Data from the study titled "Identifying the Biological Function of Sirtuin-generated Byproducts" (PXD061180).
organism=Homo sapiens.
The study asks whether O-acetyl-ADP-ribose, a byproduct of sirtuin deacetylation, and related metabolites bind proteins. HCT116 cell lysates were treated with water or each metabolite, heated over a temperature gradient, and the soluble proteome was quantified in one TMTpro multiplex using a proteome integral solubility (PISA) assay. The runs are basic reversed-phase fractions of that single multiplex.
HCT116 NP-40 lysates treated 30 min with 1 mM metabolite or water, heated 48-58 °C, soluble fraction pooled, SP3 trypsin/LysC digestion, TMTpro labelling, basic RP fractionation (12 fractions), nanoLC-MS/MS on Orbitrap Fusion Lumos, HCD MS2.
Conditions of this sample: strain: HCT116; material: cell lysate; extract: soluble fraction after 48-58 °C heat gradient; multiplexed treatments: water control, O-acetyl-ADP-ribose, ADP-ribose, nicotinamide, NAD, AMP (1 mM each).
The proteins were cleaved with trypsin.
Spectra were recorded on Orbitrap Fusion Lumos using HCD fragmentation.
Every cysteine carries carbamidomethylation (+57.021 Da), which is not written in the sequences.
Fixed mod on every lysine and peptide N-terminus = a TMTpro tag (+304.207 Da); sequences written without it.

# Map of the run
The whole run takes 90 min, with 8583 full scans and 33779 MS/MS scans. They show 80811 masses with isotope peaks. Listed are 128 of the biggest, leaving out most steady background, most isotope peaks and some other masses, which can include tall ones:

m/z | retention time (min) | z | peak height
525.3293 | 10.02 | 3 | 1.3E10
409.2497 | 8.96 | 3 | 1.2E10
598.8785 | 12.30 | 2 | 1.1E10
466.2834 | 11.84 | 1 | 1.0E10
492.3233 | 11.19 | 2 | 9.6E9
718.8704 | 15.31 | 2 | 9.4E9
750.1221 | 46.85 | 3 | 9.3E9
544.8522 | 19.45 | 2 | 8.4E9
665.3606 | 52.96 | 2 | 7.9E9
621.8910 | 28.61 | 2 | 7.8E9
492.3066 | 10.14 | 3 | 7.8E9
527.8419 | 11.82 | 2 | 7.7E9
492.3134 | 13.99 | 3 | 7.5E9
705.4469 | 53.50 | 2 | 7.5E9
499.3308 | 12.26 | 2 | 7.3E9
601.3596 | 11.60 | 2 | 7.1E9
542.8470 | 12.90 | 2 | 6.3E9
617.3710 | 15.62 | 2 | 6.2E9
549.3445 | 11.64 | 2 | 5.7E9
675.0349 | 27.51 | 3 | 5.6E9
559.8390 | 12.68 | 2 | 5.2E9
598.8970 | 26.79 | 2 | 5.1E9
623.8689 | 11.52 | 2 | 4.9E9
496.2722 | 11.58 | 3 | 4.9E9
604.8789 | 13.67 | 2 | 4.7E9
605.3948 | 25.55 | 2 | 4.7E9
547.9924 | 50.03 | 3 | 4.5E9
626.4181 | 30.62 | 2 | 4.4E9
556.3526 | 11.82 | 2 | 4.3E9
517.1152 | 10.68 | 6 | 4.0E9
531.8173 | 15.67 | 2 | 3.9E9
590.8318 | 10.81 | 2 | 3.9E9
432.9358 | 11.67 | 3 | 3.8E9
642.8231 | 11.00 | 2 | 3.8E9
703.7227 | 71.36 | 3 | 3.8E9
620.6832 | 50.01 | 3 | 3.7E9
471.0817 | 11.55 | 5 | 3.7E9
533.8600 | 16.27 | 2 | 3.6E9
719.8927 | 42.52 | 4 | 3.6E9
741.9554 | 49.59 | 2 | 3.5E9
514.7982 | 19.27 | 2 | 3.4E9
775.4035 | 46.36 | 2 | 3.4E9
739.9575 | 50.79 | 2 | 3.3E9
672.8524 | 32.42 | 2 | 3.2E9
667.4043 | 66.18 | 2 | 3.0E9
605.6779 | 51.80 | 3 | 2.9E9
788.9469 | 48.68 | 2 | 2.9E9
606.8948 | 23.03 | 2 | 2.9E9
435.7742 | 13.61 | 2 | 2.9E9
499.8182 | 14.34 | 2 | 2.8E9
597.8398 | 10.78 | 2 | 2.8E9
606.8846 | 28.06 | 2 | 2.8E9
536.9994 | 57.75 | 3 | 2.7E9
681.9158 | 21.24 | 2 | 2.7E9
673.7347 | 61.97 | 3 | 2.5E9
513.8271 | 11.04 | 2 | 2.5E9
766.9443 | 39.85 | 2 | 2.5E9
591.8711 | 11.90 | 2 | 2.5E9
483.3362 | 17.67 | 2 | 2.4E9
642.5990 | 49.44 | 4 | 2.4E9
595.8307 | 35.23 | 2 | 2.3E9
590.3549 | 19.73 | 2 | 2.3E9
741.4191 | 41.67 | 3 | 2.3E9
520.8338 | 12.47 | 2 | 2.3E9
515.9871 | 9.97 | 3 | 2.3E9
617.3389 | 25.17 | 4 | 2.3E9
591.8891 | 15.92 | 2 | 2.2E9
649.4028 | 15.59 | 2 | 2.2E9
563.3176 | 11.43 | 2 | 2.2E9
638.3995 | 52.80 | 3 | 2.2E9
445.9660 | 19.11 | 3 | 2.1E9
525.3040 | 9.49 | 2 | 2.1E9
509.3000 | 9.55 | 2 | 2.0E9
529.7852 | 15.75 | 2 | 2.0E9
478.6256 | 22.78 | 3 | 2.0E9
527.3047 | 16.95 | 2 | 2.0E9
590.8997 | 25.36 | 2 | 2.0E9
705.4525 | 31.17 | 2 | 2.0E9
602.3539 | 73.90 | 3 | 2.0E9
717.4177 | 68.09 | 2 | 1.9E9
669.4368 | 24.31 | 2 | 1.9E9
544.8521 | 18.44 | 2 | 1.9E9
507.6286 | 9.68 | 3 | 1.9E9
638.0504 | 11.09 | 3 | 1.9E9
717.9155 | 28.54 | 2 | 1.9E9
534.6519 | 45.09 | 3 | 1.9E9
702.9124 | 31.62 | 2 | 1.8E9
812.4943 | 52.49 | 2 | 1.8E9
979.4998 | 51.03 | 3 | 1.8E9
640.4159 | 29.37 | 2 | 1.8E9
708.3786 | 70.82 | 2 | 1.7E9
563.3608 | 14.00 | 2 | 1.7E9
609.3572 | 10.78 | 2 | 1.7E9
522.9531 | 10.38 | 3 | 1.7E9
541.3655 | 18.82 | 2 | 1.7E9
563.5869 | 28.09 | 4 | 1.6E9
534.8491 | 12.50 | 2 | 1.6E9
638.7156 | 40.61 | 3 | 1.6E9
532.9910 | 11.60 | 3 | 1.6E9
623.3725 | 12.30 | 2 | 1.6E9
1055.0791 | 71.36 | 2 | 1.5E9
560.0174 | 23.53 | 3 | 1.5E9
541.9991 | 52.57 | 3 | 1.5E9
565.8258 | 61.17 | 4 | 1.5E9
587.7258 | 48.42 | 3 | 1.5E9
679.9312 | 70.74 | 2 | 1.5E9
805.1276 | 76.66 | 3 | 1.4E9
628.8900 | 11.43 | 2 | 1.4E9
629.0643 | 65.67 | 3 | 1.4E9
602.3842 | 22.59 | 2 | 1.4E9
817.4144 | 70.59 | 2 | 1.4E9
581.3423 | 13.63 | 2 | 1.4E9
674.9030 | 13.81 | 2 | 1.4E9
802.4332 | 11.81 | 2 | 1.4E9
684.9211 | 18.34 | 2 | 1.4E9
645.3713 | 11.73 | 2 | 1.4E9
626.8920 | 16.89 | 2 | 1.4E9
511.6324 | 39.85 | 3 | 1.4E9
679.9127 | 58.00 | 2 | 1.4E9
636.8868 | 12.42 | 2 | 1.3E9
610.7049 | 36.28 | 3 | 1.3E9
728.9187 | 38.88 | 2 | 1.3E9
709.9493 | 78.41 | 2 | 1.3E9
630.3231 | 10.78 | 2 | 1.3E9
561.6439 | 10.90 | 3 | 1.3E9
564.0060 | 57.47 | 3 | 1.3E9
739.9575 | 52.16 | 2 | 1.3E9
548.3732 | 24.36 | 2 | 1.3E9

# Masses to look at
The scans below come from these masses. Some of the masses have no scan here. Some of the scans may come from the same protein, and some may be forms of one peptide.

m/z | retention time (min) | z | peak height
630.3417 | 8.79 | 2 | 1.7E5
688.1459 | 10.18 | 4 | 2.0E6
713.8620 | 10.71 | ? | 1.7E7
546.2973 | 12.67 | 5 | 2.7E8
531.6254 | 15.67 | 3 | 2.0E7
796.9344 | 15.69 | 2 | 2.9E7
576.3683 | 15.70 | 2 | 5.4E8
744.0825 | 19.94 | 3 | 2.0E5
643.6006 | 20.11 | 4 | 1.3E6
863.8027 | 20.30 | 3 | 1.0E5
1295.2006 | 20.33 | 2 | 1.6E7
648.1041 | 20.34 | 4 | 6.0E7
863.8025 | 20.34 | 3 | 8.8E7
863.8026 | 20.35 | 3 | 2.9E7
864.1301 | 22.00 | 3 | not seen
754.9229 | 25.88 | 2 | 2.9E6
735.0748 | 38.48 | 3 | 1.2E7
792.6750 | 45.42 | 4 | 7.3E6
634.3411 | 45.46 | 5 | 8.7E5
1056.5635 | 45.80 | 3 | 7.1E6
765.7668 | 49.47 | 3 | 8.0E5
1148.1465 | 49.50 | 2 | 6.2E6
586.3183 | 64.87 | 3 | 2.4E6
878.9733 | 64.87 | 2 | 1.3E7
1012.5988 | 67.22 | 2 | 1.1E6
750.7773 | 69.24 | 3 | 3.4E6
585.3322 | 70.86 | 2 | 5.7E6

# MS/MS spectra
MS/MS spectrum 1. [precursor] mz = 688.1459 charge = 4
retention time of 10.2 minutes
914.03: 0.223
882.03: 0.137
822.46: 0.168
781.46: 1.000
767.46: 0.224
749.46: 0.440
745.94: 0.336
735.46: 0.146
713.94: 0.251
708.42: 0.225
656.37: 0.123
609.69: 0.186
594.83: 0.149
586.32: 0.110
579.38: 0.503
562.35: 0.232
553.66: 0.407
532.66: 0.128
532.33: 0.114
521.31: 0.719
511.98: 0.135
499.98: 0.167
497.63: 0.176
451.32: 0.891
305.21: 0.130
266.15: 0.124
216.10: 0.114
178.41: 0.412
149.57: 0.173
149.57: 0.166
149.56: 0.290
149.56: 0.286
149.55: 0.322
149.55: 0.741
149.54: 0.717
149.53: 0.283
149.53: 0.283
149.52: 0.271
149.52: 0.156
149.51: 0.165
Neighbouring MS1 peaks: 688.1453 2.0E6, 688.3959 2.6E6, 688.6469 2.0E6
Best hit: RKPPAM(ox)GQAPPATNEQK - confident, 99%
Fragment matches: b9^2+ at 781.46, y1 at 451.32, b9^3+ at 521.31, y2 at 579.38, b10^3+ at 553.66, b8^2+ at 745.94, y2-17 at 562.35, y3 at 708.42, b12^2+ at 914.03, b12^3+ at 609.69, b8^3+ at 497.63, y4 at 822.46, y8^2+ at 594.83, tag ion at 305.21, int(PPA) at 266.15, int(TN) at 216.10, y8-17^2+ at 586.32

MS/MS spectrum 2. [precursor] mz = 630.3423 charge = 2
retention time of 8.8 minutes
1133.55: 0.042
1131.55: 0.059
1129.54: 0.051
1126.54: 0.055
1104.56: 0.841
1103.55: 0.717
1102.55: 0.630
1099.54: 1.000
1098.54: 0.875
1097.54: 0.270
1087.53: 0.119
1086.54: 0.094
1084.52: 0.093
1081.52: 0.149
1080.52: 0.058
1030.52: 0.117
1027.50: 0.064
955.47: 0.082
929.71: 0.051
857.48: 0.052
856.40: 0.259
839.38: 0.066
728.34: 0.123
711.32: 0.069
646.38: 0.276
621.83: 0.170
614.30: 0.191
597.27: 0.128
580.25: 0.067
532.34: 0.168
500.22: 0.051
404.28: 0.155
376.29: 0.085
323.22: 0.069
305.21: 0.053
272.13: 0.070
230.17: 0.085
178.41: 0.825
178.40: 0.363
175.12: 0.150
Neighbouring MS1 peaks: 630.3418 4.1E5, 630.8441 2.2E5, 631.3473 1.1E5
Best hit: VQNPNNNR - confident, 99%
Fragment matches: b3 at 646.38, y7 at 856.40, y5 at 614.30, precursor-17^2+ at 621.83, b2 at 532.34, b1 at 404.28, y1 at 175.12, y5-17 at 597.27, y6 at 728.34, a1 at 376.29, y2-17 at 272.13, y6-17 at 711.32, y7-17 at 839.38, tag ion at 305.21, b5 at 857.48, y4-17 at 500.22

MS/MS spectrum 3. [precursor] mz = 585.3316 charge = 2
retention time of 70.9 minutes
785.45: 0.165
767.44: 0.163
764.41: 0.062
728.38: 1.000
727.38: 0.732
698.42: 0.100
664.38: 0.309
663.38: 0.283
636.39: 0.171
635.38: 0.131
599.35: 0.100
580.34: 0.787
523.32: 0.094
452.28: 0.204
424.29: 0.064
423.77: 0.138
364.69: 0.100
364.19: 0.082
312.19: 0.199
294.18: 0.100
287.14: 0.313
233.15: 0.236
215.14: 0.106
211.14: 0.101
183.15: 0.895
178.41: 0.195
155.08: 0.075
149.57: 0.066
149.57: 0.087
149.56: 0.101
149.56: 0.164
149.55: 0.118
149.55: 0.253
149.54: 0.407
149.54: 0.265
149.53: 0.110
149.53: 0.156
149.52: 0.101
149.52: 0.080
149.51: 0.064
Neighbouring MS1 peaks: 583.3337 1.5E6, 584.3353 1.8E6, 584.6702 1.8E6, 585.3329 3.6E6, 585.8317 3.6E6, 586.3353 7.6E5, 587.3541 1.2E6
Best hit: FAGM(ox)PITL - confident, 99%
Fragment matches: b3 at 580.34, b4 at 727.38, b4-64 at 663.38, y2 at 233.15, b1 at 452.28, int(PIT) at 312.19, y2-18 at 215.14, int(PIT-18) at 294.18, b2 at 523.32, a1 at 424.29

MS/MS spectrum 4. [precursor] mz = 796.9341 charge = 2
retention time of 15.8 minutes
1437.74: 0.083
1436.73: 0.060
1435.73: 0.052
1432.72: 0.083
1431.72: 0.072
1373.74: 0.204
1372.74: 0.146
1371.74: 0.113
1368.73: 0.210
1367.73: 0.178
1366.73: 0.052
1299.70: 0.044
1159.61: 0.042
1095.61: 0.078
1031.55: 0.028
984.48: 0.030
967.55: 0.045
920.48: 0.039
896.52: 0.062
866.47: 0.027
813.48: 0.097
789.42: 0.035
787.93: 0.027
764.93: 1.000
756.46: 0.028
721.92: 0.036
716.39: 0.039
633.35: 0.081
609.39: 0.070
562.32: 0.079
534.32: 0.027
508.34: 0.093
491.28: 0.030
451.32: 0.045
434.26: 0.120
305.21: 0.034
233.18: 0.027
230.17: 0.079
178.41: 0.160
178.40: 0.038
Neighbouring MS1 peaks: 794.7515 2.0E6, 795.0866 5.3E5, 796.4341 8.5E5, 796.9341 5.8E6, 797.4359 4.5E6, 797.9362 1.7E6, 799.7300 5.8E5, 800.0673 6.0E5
Best hit: EGAAM(ox)GFTGK - confident, 99%
Fragment matches: precursor-64^2+ at 764.93, b1 at 434.26, y5 at 813.48, y2 at 508.34, b4 at 633.35, b3 at 562.32, y9-64 at 1095.61, y3 at 609.39, y6-64 at 896.52, y7-64 at 967.55, y1 at 451.32, y9 at 1159.61, b7-64 at 920.48, b5-64 at 716.39, tag ion at 305.21, b2 at 491.28, b7 at 984.48, y7 at 1031.55, y4 at 756.46, precursor-18^2+ at 787.93, a3 at 534.32

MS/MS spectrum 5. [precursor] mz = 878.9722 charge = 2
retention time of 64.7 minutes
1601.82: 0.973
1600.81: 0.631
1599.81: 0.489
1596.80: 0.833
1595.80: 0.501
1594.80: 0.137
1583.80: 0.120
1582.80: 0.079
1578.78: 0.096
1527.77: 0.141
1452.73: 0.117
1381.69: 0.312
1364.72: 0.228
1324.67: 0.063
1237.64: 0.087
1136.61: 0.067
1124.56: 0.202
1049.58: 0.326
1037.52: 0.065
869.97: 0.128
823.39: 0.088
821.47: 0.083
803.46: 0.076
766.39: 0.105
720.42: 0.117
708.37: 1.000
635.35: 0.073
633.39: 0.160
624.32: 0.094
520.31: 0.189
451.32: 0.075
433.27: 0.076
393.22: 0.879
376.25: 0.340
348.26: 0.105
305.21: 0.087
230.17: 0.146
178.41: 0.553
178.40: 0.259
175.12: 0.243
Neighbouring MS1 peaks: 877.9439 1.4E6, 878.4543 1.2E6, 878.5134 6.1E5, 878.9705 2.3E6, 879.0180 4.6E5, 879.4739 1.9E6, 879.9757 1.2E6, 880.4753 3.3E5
Best hit: AGSISTLDSLDFAR - confident, 99%
Fragment matches: y6 at 708.37, y3 at 393.22, b1 at 376.25, b8 at 1049.58, y13 at 1381.69, y1 at 175.12, b11 at 1364.72, y10 at 1124.56, b3 at 520.31, b4 at 633.39, precursor-18^2+ at 869.97, b5 at 720.42, a1 at 348.26, y7 at 823.39, tag ion at 305.21, y11 at 1237.64, b6 at 821.47, b6-18 at 803.46, b2 at 433.27, b9 at 1136.61, y9 at 1037.52, y12 at 1324.67

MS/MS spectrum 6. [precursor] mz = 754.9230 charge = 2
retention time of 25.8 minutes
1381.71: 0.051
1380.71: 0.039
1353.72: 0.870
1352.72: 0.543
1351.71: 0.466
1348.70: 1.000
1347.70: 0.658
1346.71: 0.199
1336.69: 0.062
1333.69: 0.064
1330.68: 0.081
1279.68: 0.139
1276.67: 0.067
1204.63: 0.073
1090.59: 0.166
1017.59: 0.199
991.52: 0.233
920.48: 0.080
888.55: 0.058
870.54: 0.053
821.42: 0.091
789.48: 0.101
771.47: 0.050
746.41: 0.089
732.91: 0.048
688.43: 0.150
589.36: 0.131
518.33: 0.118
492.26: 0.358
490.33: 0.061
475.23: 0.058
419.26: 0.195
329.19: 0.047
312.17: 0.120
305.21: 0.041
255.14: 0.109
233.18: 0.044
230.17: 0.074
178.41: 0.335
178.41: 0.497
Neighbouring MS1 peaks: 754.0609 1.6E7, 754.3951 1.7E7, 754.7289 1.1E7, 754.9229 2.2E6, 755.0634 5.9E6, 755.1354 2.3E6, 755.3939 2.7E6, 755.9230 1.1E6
Best hit: NVAVTVEYGPR - confident, 99%
Fragment matches: y4 at 492.26, y9 at 991.52, b7 at 1017.59, b1 at 419.26, y10 at 1090.59, b4 at 688.43, b3 at 589.36, y3-17 at 312.17, b2 at 518.33, y2-17 at 255.14, b5 at 789.48, y7 at 821.42, precursor-17^2+ at 746.41, y8 at 920.48, a2 at 490.33, b6 at 888.55, y4-17 at 475.23, b6-18 at 870.54, b5-18 at 771.47, y3 at 329.19, tag ion at 305.21

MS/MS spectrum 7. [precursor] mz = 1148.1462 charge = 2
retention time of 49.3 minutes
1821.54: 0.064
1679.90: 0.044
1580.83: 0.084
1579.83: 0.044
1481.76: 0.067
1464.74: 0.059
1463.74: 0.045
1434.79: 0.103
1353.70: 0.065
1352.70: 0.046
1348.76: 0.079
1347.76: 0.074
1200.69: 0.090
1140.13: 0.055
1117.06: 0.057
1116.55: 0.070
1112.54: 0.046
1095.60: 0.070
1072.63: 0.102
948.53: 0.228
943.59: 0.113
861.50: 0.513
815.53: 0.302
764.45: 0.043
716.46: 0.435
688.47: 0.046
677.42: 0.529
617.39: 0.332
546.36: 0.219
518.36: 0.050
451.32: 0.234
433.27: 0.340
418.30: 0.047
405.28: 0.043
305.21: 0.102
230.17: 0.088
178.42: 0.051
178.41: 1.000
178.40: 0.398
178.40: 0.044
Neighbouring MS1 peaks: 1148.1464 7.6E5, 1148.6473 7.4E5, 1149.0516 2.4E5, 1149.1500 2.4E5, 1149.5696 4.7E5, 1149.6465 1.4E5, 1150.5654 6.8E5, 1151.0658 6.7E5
Best hit: QIAVVQEQFSPSPEK - confident, 99%
Fragment matches: y3 at 677.42, y5 at 861.50, b4 at 716.46, b1 at 433.27, b3 at 617.39, b5 at 815.53, y1 at 451.32, y6 at 948.53, b2 at 546.36, b6 at 943.59, b10 at 1434.79, b7 at 1072.63, tag ion at 305.21, b8 at 1200.69, b9 isotope at 1348.76, b9 at 1347.76, y7 at 1095.60, y9 isotope at 1353.70, y10-17 isotope at 1464.74, a2 at 518.36, a4 at 688.47, y9 at 1352.70, y10-17 at 1463.74, y11 at 1579.83, y4 at 764.45, a1 at 405.28

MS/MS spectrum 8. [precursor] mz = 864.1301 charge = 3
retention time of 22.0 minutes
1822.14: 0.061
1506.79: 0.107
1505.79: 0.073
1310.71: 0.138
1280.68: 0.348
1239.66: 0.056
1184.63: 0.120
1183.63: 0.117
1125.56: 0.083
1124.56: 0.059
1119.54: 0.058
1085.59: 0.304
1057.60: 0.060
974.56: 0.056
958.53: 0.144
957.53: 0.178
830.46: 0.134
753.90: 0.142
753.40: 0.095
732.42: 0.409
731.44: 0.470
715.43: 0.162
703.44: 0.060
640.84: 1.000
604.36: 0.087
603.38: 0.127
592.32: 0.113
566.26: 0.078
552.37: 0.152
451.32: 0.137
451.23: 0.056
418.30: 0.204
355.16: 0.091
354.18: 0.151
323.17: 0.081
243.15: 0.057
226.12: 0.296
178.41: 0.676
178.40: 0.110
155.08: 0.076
Best hit: IGQQPQ(deam)QPGAPPQQDYTK - tentative, 45%; IGQQ(deam)PQQPGAPPQQDYTK - doubtful, 35%; IGQ(deam)QPQQPGAPPQQDYTK - doubtful, 15%
These differ only in where the modification sits.
Fragment matches, assuming the first: y8^2+ at 640.84, b4 at 731.44, y8 at 1280.68, b7 at 1085.59, int(QP) at 226.12, b1 at 418.30, b6 at 957.53, y3 at 715.43, y2 at 552.37, int(QQP) at 354.18, y5 at 958.53, y11^2+ isotope at 753.90, b10 at 1310.71, y1 at 451.32, y4 at 830.46, b3 at 603.38, y7 isotope at 1184.63, y7 at 1183.63, y7^2+ at 592.32, y11 isotope at 1506.79, y11^2+ at 753.40, int(QPQ(deam)) at 355.16, int(PPQ) at 323.17, int(PPQQD) at 566.26, int(PG) at 155.08, y11 at 1505.79, a4 at 703.44, a7 at 1057.60, int(PPQQ) at 451.23, b9 at 1239.66

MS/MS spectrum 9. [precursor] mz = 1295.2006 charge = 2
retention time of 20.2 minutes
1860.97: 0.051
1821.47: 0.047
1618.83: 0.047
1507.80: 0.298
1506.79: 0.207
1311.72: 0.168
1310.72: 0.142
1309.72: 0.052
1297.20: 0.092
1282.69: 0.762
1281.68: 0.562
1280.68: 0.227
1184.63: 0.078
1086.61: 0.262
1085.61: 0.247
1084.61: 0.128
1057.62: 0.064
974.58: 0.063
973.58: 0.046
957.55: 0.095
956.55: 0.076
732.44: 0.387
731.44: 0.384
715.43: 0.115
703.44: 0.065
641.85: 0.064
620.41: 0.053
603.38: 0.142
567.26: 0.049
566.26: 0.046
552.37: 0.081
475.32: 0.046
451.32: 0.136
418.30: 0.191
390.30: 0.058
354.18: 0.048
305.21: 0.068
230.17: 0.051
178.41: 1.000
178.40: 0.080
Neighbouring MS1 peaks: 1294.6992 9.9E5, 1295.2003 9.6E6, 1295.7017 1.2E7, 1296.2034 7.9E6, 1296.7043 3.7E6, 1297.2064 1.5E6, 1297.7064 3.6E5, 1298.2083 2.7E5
Best hit: IGQQPQQPGAPPQQDYTK - confident, 99%
Fragment matches: b4 at 731.44, y8 at 1280.68, b1 at 418.30, b3 at 603.38, y1 at 451.32, b7 at 1084.61, y3 at 715.43, y2 at 552.37, b6 at 956.55, tag ion at 305.21, a4 at 703.44, a1 at 390.30, b10 at 1309.72, int(QQP) at 354.18, int(PPQQD) at 566.26, b2 at 475.32

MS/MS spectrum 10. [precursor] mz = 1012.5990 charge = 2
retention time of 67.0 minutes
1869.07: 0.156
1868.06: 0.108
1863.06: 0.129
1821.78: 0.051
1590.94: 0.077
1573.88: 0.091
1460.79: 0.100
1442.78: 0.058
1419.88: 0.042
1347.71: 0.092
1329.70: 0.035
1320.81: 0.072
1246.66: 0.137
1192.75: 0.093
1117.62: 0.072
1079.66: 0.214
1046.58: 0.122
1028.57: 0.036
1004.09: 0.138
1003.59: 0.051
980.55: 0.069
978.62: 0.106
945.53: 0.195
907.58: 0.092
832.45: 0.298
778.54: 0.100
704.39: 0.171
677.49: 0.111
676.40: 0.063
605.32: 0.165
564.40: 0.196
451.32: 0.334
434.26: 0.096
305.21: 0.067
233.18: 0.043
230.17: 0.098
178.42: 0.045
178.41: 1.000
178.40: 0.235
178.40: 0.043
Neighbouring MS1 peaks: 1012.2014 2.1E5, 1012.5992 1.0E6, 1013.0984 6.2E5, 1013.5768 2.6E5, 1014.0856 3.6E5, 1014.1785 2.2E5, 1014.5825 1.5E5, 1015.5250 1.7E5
Best hit: EGNVQITAETLLK - confident, 99%
Fragment matches: y1 at 451.32, b5 at 832.45, y7 at 1079.66, y2 at 564.40, b6 at 945.53, b4 at 704.39, b3 at 605.32, precursor-17^2+ at 1004.09, b9 at 1246.66, b7 at 1046.58, y3 at 677.49, y6 at 978.62, y4 at 778.54, b11 at 1460.79, b1 at 434.26, y8 at 1192.75, b10 at 1347.71, y5 at 907.58, b12 at 1573.88, y12 at 1590.94, b8 at 1117.62, y9 at 1320.81, tag ion at 305.21, a4 at 676.40, b11-18 at 1442.78, precursor-18^2+ at 1003.59, y10 at 1419.88, b7-18 at 1028.57, b10-18 at 1329.70

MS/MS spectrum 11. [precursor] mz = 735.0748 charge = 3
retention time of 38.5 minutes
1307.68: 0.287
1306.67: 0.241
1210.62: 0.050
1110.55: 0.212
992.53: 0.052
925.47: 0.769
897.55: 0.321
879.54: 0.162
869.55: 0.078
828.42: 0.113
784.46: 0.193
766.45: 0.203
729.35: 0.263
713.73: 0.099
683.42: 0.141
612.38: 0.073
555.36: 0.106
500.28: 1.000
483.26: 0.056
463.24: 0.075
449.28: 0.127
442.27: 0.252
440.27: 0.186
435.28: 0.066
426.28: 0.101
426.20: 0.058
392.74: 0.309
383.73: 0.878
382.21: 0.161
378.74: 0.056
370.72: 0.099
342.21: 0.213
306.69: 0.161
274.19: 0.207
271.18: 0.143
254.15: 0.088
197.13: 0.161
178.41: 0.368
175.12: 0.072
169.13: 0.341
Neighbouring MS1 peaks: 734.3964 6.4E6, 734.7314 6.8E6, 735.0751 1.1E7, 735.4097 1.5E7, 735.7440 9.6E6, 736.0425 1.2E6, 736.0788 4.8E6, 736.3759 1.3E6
Best hit: HLGATLPVGQPVGGDPEVR - confident, 99%
Fragment matches: y4 at 500.28, b5-18^2+ at 383.73, y9 at 925.47, int(PV-28) at 169.13, b6 at 897.55, b5^2+ at 392.74, y13 isotope at 1307.68, y7 at 729.35, b1 at 442.27, y13 at 1306.67, b4^2+ at 342.21, y11 at 1110.55, y2 at 274.19, b13^2+ at 766.45, b5 at 784.46, b6-18^2+ at 440.27, b6-18 at 879.54, int(PV) at 197.13, int(PVGQ) at 382.21, b3^2+ at 306.69, b4 at 683.42, b6^2+ at 449.28, y8 at 828.42, b2 at 555.36, int(PVG) at 254.15, a6 at 869.55, y9^2+ at 463.24, b3 at 612.38, y1 at 175.12, int(PVGGD) at 426.20, y4-17 at 483.26

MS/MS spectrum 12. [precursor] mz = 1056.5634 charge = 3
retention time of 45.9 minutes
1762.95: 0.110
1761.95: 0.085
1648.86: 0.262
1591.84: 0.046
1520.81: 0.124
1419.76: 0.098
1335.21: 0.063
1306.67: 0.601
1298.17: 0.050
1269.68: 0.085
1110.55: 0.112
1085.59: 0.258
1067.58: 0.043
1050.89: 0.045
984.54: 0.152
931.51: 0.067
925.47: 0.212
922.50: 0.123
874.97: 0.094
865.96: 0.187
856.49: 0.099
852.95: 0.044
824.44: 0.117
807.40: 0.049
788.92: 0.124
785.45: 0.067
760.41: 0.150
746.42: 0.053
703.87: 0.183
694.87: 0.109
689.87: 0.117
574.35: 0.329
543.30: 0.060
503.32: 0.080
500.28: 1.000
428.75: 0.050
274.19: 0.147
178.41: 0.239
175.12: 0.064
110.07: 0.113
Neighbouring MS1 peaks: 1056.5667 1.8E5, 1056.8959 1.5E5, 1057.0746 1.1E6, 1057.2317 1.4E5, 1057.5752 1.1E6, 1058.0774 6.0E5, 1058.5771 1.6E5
Compared with scan 11, the neutral mass is about 964.47 Da heavier. Recurring here: that scan's y1, y2, y4, y9, y11 and y13. Moved by the same mass, divided by the ion's charge: scan 11's b3^2+ to 788.92 (b13^2+ here), b4^2+ to 824.44 (b14^2+ here), b5^2+ to 874.97 (b15^2+ here), b6^2+ to 931.51 (b16^2+ here).
Best hit: PTAPNAQTPSHLGATLPVGQPVGGDPEVR - confident, 99%
Fragment matches: y4 at 500.28, y13 at 1306.67, b3 at 574.35, y17 at 1648.86, b8 at 1085.59, y9 at 925.47, b15-18^2+ at 865.96, b11^2+ at 703.87, b7 at 984.54, b12^2+ at 760.41, y2 at 274.19, b13^2+ at 788.92, y15 at 1520.81, b16-18^2+ at 922.50, b14^2+ at 824.44, imm(H) at 110.07, y11 at 1110.55, y18 isotope at 1762.95, b11-18^2+ at 694.87, b6 at 856.49, y14 at 1419.76, b15^2+ at 874.97, b10 at 1269.68, y18 at 1761.95, b2 at 503.32, b5 at 785.45, b16^2+ at 931.51, y1 at 175.12, y16 at 1591.84, precursor-17^3+ at 1050.89, b8-18 at 1067.58

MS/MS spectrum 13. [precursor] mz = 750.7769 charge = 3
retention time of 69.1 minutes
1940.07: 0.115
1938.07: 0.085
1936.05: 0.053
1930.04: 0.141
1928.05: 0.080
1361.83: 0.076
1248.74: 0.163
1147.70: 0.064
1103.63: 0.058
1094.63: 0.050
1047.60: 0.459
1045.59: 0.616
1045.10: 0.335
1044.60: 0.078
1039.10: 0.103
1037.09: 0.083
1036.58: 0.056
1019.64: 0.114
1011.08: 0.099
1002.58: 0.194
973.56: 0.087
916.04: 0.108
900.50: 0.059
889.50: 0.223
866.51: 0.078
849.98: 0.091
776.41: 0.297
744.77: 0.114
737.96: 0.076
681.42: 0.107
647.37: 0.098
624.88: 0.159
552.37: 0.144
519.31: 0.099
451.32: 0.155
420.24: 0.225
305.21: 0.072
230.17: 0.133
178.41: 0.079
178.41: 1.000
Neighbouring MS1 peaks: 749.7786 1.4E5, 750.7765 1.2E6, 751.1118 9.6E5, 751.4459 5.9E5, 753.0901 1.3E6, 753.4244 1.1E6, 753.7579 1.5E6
Best hit: ADVIADIQTIP(ox)IQTK - doubtful, 30%
Fragment matches: b6 at 889.50, b7 at 1002.58, y8 at 1248.74, y8^2+ at 624.88, y1 at 451.32, y2 at 552.37, precursor-18^3+ at 744.77, y6 at 1019.64, y9^2+ at 681.42, y9 at 1361.83, tag ion at 305.21

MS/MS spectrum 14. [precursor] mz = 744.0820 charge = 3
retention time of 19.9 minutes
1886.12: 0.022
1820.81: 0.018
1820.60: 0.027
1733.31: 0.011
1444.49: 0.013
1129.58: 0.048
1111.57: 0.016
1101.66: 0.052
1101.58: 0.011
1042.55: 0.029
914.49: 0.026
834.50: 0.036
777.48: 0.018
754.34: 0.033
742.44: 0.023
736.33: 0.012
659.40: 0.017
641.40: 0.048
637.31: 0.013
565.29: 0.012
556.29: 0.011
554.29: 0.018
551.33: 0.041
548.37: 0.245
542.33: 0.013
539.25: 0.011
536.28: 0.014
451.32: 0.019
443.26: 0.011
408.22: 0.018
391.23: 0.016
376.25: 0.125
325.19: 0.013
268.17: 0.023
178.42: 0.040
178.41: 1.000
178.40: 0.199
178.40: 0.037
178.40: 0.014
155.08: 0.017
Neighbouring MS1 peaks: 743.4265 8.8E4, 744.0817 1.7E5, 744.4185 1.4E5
Best hit: APPATGDQSPGLGTQPK - confident, 99%
Fragment matches: y2 at 548.37, b1 at 376.25, y8 at 1101.66, b4 at 641.40, b9 at 1129.58, y8^2+ at 551.33, y5 at 834.50, b8 at 1042.55, b7 at 914.49, int(PGL) at 268.17, b5 at 742.44, y1 at 451.32, int(PGLGTQ) at 554.29, y4 at 777.48, y3-17 at 659.40, b9-18 at 1111.57, y8-18^2+ at 542.33, int(PGLG) at 325.19, a9 at 1101.58, int(PPATGD) at 539.25

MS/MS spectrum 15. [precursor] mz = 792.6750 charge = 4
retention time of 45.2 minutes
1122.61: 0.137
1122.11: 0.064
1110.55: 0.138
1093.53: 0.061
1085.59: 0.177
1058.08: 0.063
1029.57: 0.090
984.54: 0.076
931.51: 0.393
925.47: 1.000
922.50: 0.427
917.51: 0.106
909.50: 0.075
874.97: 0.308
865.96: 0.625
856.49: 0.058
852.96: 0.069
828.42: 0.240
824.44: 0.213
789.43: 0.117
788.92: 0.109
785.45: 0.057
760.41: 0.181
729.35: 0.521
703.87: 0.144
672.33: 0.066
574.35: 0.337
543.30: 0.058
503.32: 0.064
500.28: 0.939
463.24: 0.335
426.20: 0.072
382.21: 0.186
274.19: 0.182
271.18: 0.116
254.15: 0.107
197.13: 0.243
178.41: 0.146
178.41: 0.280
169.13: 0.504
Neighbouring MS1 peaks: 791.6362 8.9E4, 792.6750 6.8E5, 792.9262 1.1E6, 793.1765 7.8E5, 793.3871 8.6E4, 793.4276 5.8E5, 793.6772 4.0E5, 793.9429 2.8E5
Same neutral mass as scan 12, in a different charge state. Shared peaks include that scan's b13^2+, b14^2+, b15^2+, b16^2+, y2, y4, y9 and y11.
Best hit: PTAPNAQTPSHLGATLPVGQPVGGDPEVR - confident, 99%
Fragment matches: y9 at 925.47, y4 at 500.28, b15-18^2+ at 865.96, y7 at 729.35, int(PV-28) at 169.13, b16-18^2+ at 922.50, b16^2+ at 931.51, b3 at 574.35, y9^2+ at 463.24, b15^2+ at 874.97, int(PV) at 197.13, y8 at 828.42, b14^2+ at 824.44, int(PVGQ) at 382.21, y2 at 274.19, b12^2+ at 760.41, b8 at 1085.59, b11^2+ at 703.87, y11 at 1110.55, b20^2+ isotope at 1122.61, b13^2+ isotope at 789.43, b13^2+ at 788.92, int(PVG) at 254.15, b18^2+ at 1029.57, b7 at 984.54, int(PVGGD) at 426.20, y6 at 672.33, b20^2+ at 1122.11, b2 at 503.32, b19^2+ at 1058.08, y11-17 at 1093.53, b6 at 856.49, b5 at 785.45

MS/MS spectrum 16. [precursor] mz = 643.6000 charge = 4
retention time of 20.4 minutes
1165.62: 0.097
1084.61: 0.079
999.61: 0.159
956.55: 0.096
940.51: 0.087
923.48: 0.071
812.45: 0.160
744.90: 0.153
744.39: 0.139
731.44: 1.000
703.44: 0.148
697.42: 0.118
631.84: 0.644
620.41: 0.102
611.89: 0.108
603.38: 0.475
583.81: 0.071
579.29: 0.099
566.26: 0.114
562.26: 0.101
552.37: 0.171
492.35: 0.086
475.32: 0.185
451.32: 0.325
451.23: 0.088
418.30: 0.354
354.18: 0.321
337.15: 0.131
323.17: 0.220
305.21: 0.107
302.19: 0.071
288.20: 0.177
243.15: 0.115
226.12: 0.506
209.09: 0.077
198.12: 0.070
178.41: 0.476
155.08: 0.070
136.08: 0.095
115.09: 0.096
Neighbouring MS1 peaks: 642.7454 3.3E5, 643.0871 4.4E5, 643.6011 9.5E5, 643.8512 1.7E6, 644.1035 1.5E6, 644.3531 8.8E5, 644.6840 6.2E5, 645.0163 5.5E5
Against scan 9, the neutral mass is about 18.02 Da lighter. The peaks in common include scan 9's b1, b2, b3, b4, b6, b7, y1 and y2.
Best hit: IGQQPQQPGAPPQQD(-h2o)YTK - leaning, 70%; IGQQPQQPGAPPQQDYT(-h2o)K - doubtful, 10%
These differ only in where the modification sits.
Fragment matches, assuming the first: b4 at 731.44, y8^2+ at 631.84, int(QP) at 226.12, b3 at 603.38, b1 at 418.30, y1 at 451.32, int(QQP) at 354.18, int(PPQ) at 323.17, b2 at 475.32, y2 at 552.37, y4 at 812.45, y11^2+ isotope at 744.90, a4 at 703.44, y11^2+ at 744.39, y3-18 at 697.42, tag ion at 305.21, int(PQQPGA) at 579.29, y7 at 1165.62, b6 at 956.55, imm(Y) at 136.08, int(PQQP) at 451.23, y5 at 940.51, b7 at 1084.61, y5-17 at 923.48, int(QP-28) at 198.12, int(PG) at 155.08

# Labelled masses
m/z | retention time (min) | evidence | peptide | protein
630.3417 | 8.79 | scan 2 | VQNPNNNR | TTC1
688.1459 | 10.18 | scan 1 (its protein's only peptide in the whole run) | RKPPAM(ox)GQAPPATNEQK | TLK2 (rests on one peptide)
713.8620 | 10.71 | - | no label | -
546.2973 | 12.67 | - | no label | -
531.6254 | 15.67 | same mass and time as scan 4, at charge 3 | EGAAM(ox)GFTGK | CLYBL
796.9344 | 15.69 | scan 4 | EGAAM(ox)GFTGK | CLYBL
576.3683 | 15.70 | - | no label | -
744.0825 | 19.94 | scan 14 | APPATGDQSPGLGTQPK | ZZEF1
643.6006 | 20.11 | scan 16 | IGQQPQQPGAPPQQD(-h2o)YTK (uncertain) | KHSRP, if the peptide is right
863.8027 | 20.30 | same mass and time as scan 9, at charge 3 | IGQQPQQPGAPPQQDYTK | KHSRP
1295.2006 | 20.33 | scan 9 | IGQQPQQPGAPPQQDYTK | KHSRP
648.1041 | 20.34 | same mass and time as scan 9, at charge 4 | IGQQPQQPGAPPQQDYTK | KHSRP
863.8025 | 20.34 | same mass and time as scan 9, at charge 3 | IGQQPQQPGAPPQQDYTK | KHSRP
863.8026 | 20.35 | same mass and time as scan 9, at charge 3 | IGQQPQQPGAPPQQDYTK | KHSRP
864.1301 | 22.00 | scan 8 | IGQQPQ(deam)QPGAPPQQDYTK (site uncertain) | KHSRP
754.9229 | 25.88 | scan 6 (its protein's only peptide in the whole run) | NVAVTVEYGPR | ICAM5 (rests on one peptide)
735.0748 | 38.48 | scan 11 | HLGATLPVGQPVGGDPEVR | SHC1
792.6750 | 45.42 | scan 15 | PTAPNAQTPSHLGATLPVGQPVGGDPEVR | SHC1
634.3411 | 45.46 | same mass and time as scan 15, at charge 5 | PTAPNAQTPSHLGATLPVGQPVGGDPEVR | SHC1
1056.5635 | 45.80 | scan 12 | PTAPNAQTPSHLGATLPVGQPVGGDPEVR | SHC1
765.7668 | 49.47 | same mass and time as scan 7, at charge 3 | QIAVVQEQFSPSPEK | CLYBL
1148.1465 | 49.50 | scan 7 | QIAVVQEQFSPSPEK | CLYBL
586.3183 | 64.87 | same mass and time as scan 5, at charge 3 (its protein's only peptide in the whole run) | AGSISTLDSLDFAR | RELCH (rests on one peptide)
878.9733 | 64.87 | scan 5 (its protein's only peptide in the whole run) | AGSISTLDSLDFAR | RELCH (rests on one peptide)
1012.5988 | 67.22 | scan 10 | EGNVQITAETLLK | PRR14L
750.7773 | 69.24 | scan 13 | ADVIADIQTIP(ox)IQTK (only a guess) | PRR14L, if the peptide is right
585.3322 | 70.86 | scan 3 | FAGM(ox)PITL | SHC1

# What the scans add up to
- Scans 3, 11, 12 and 15: 3 peptides of SHC-transforming protein 1 (SHC1, P29353). These scans cover residues 227-234 and 379-407 of its 583 residues.
- Scans 4 and 7: 2 peptides of Citramalyl-CoA lyase, mitochondrial (CLYBL, Q8N0X4). These scans cover residues 260-269 and 276-290 of its 340 residues.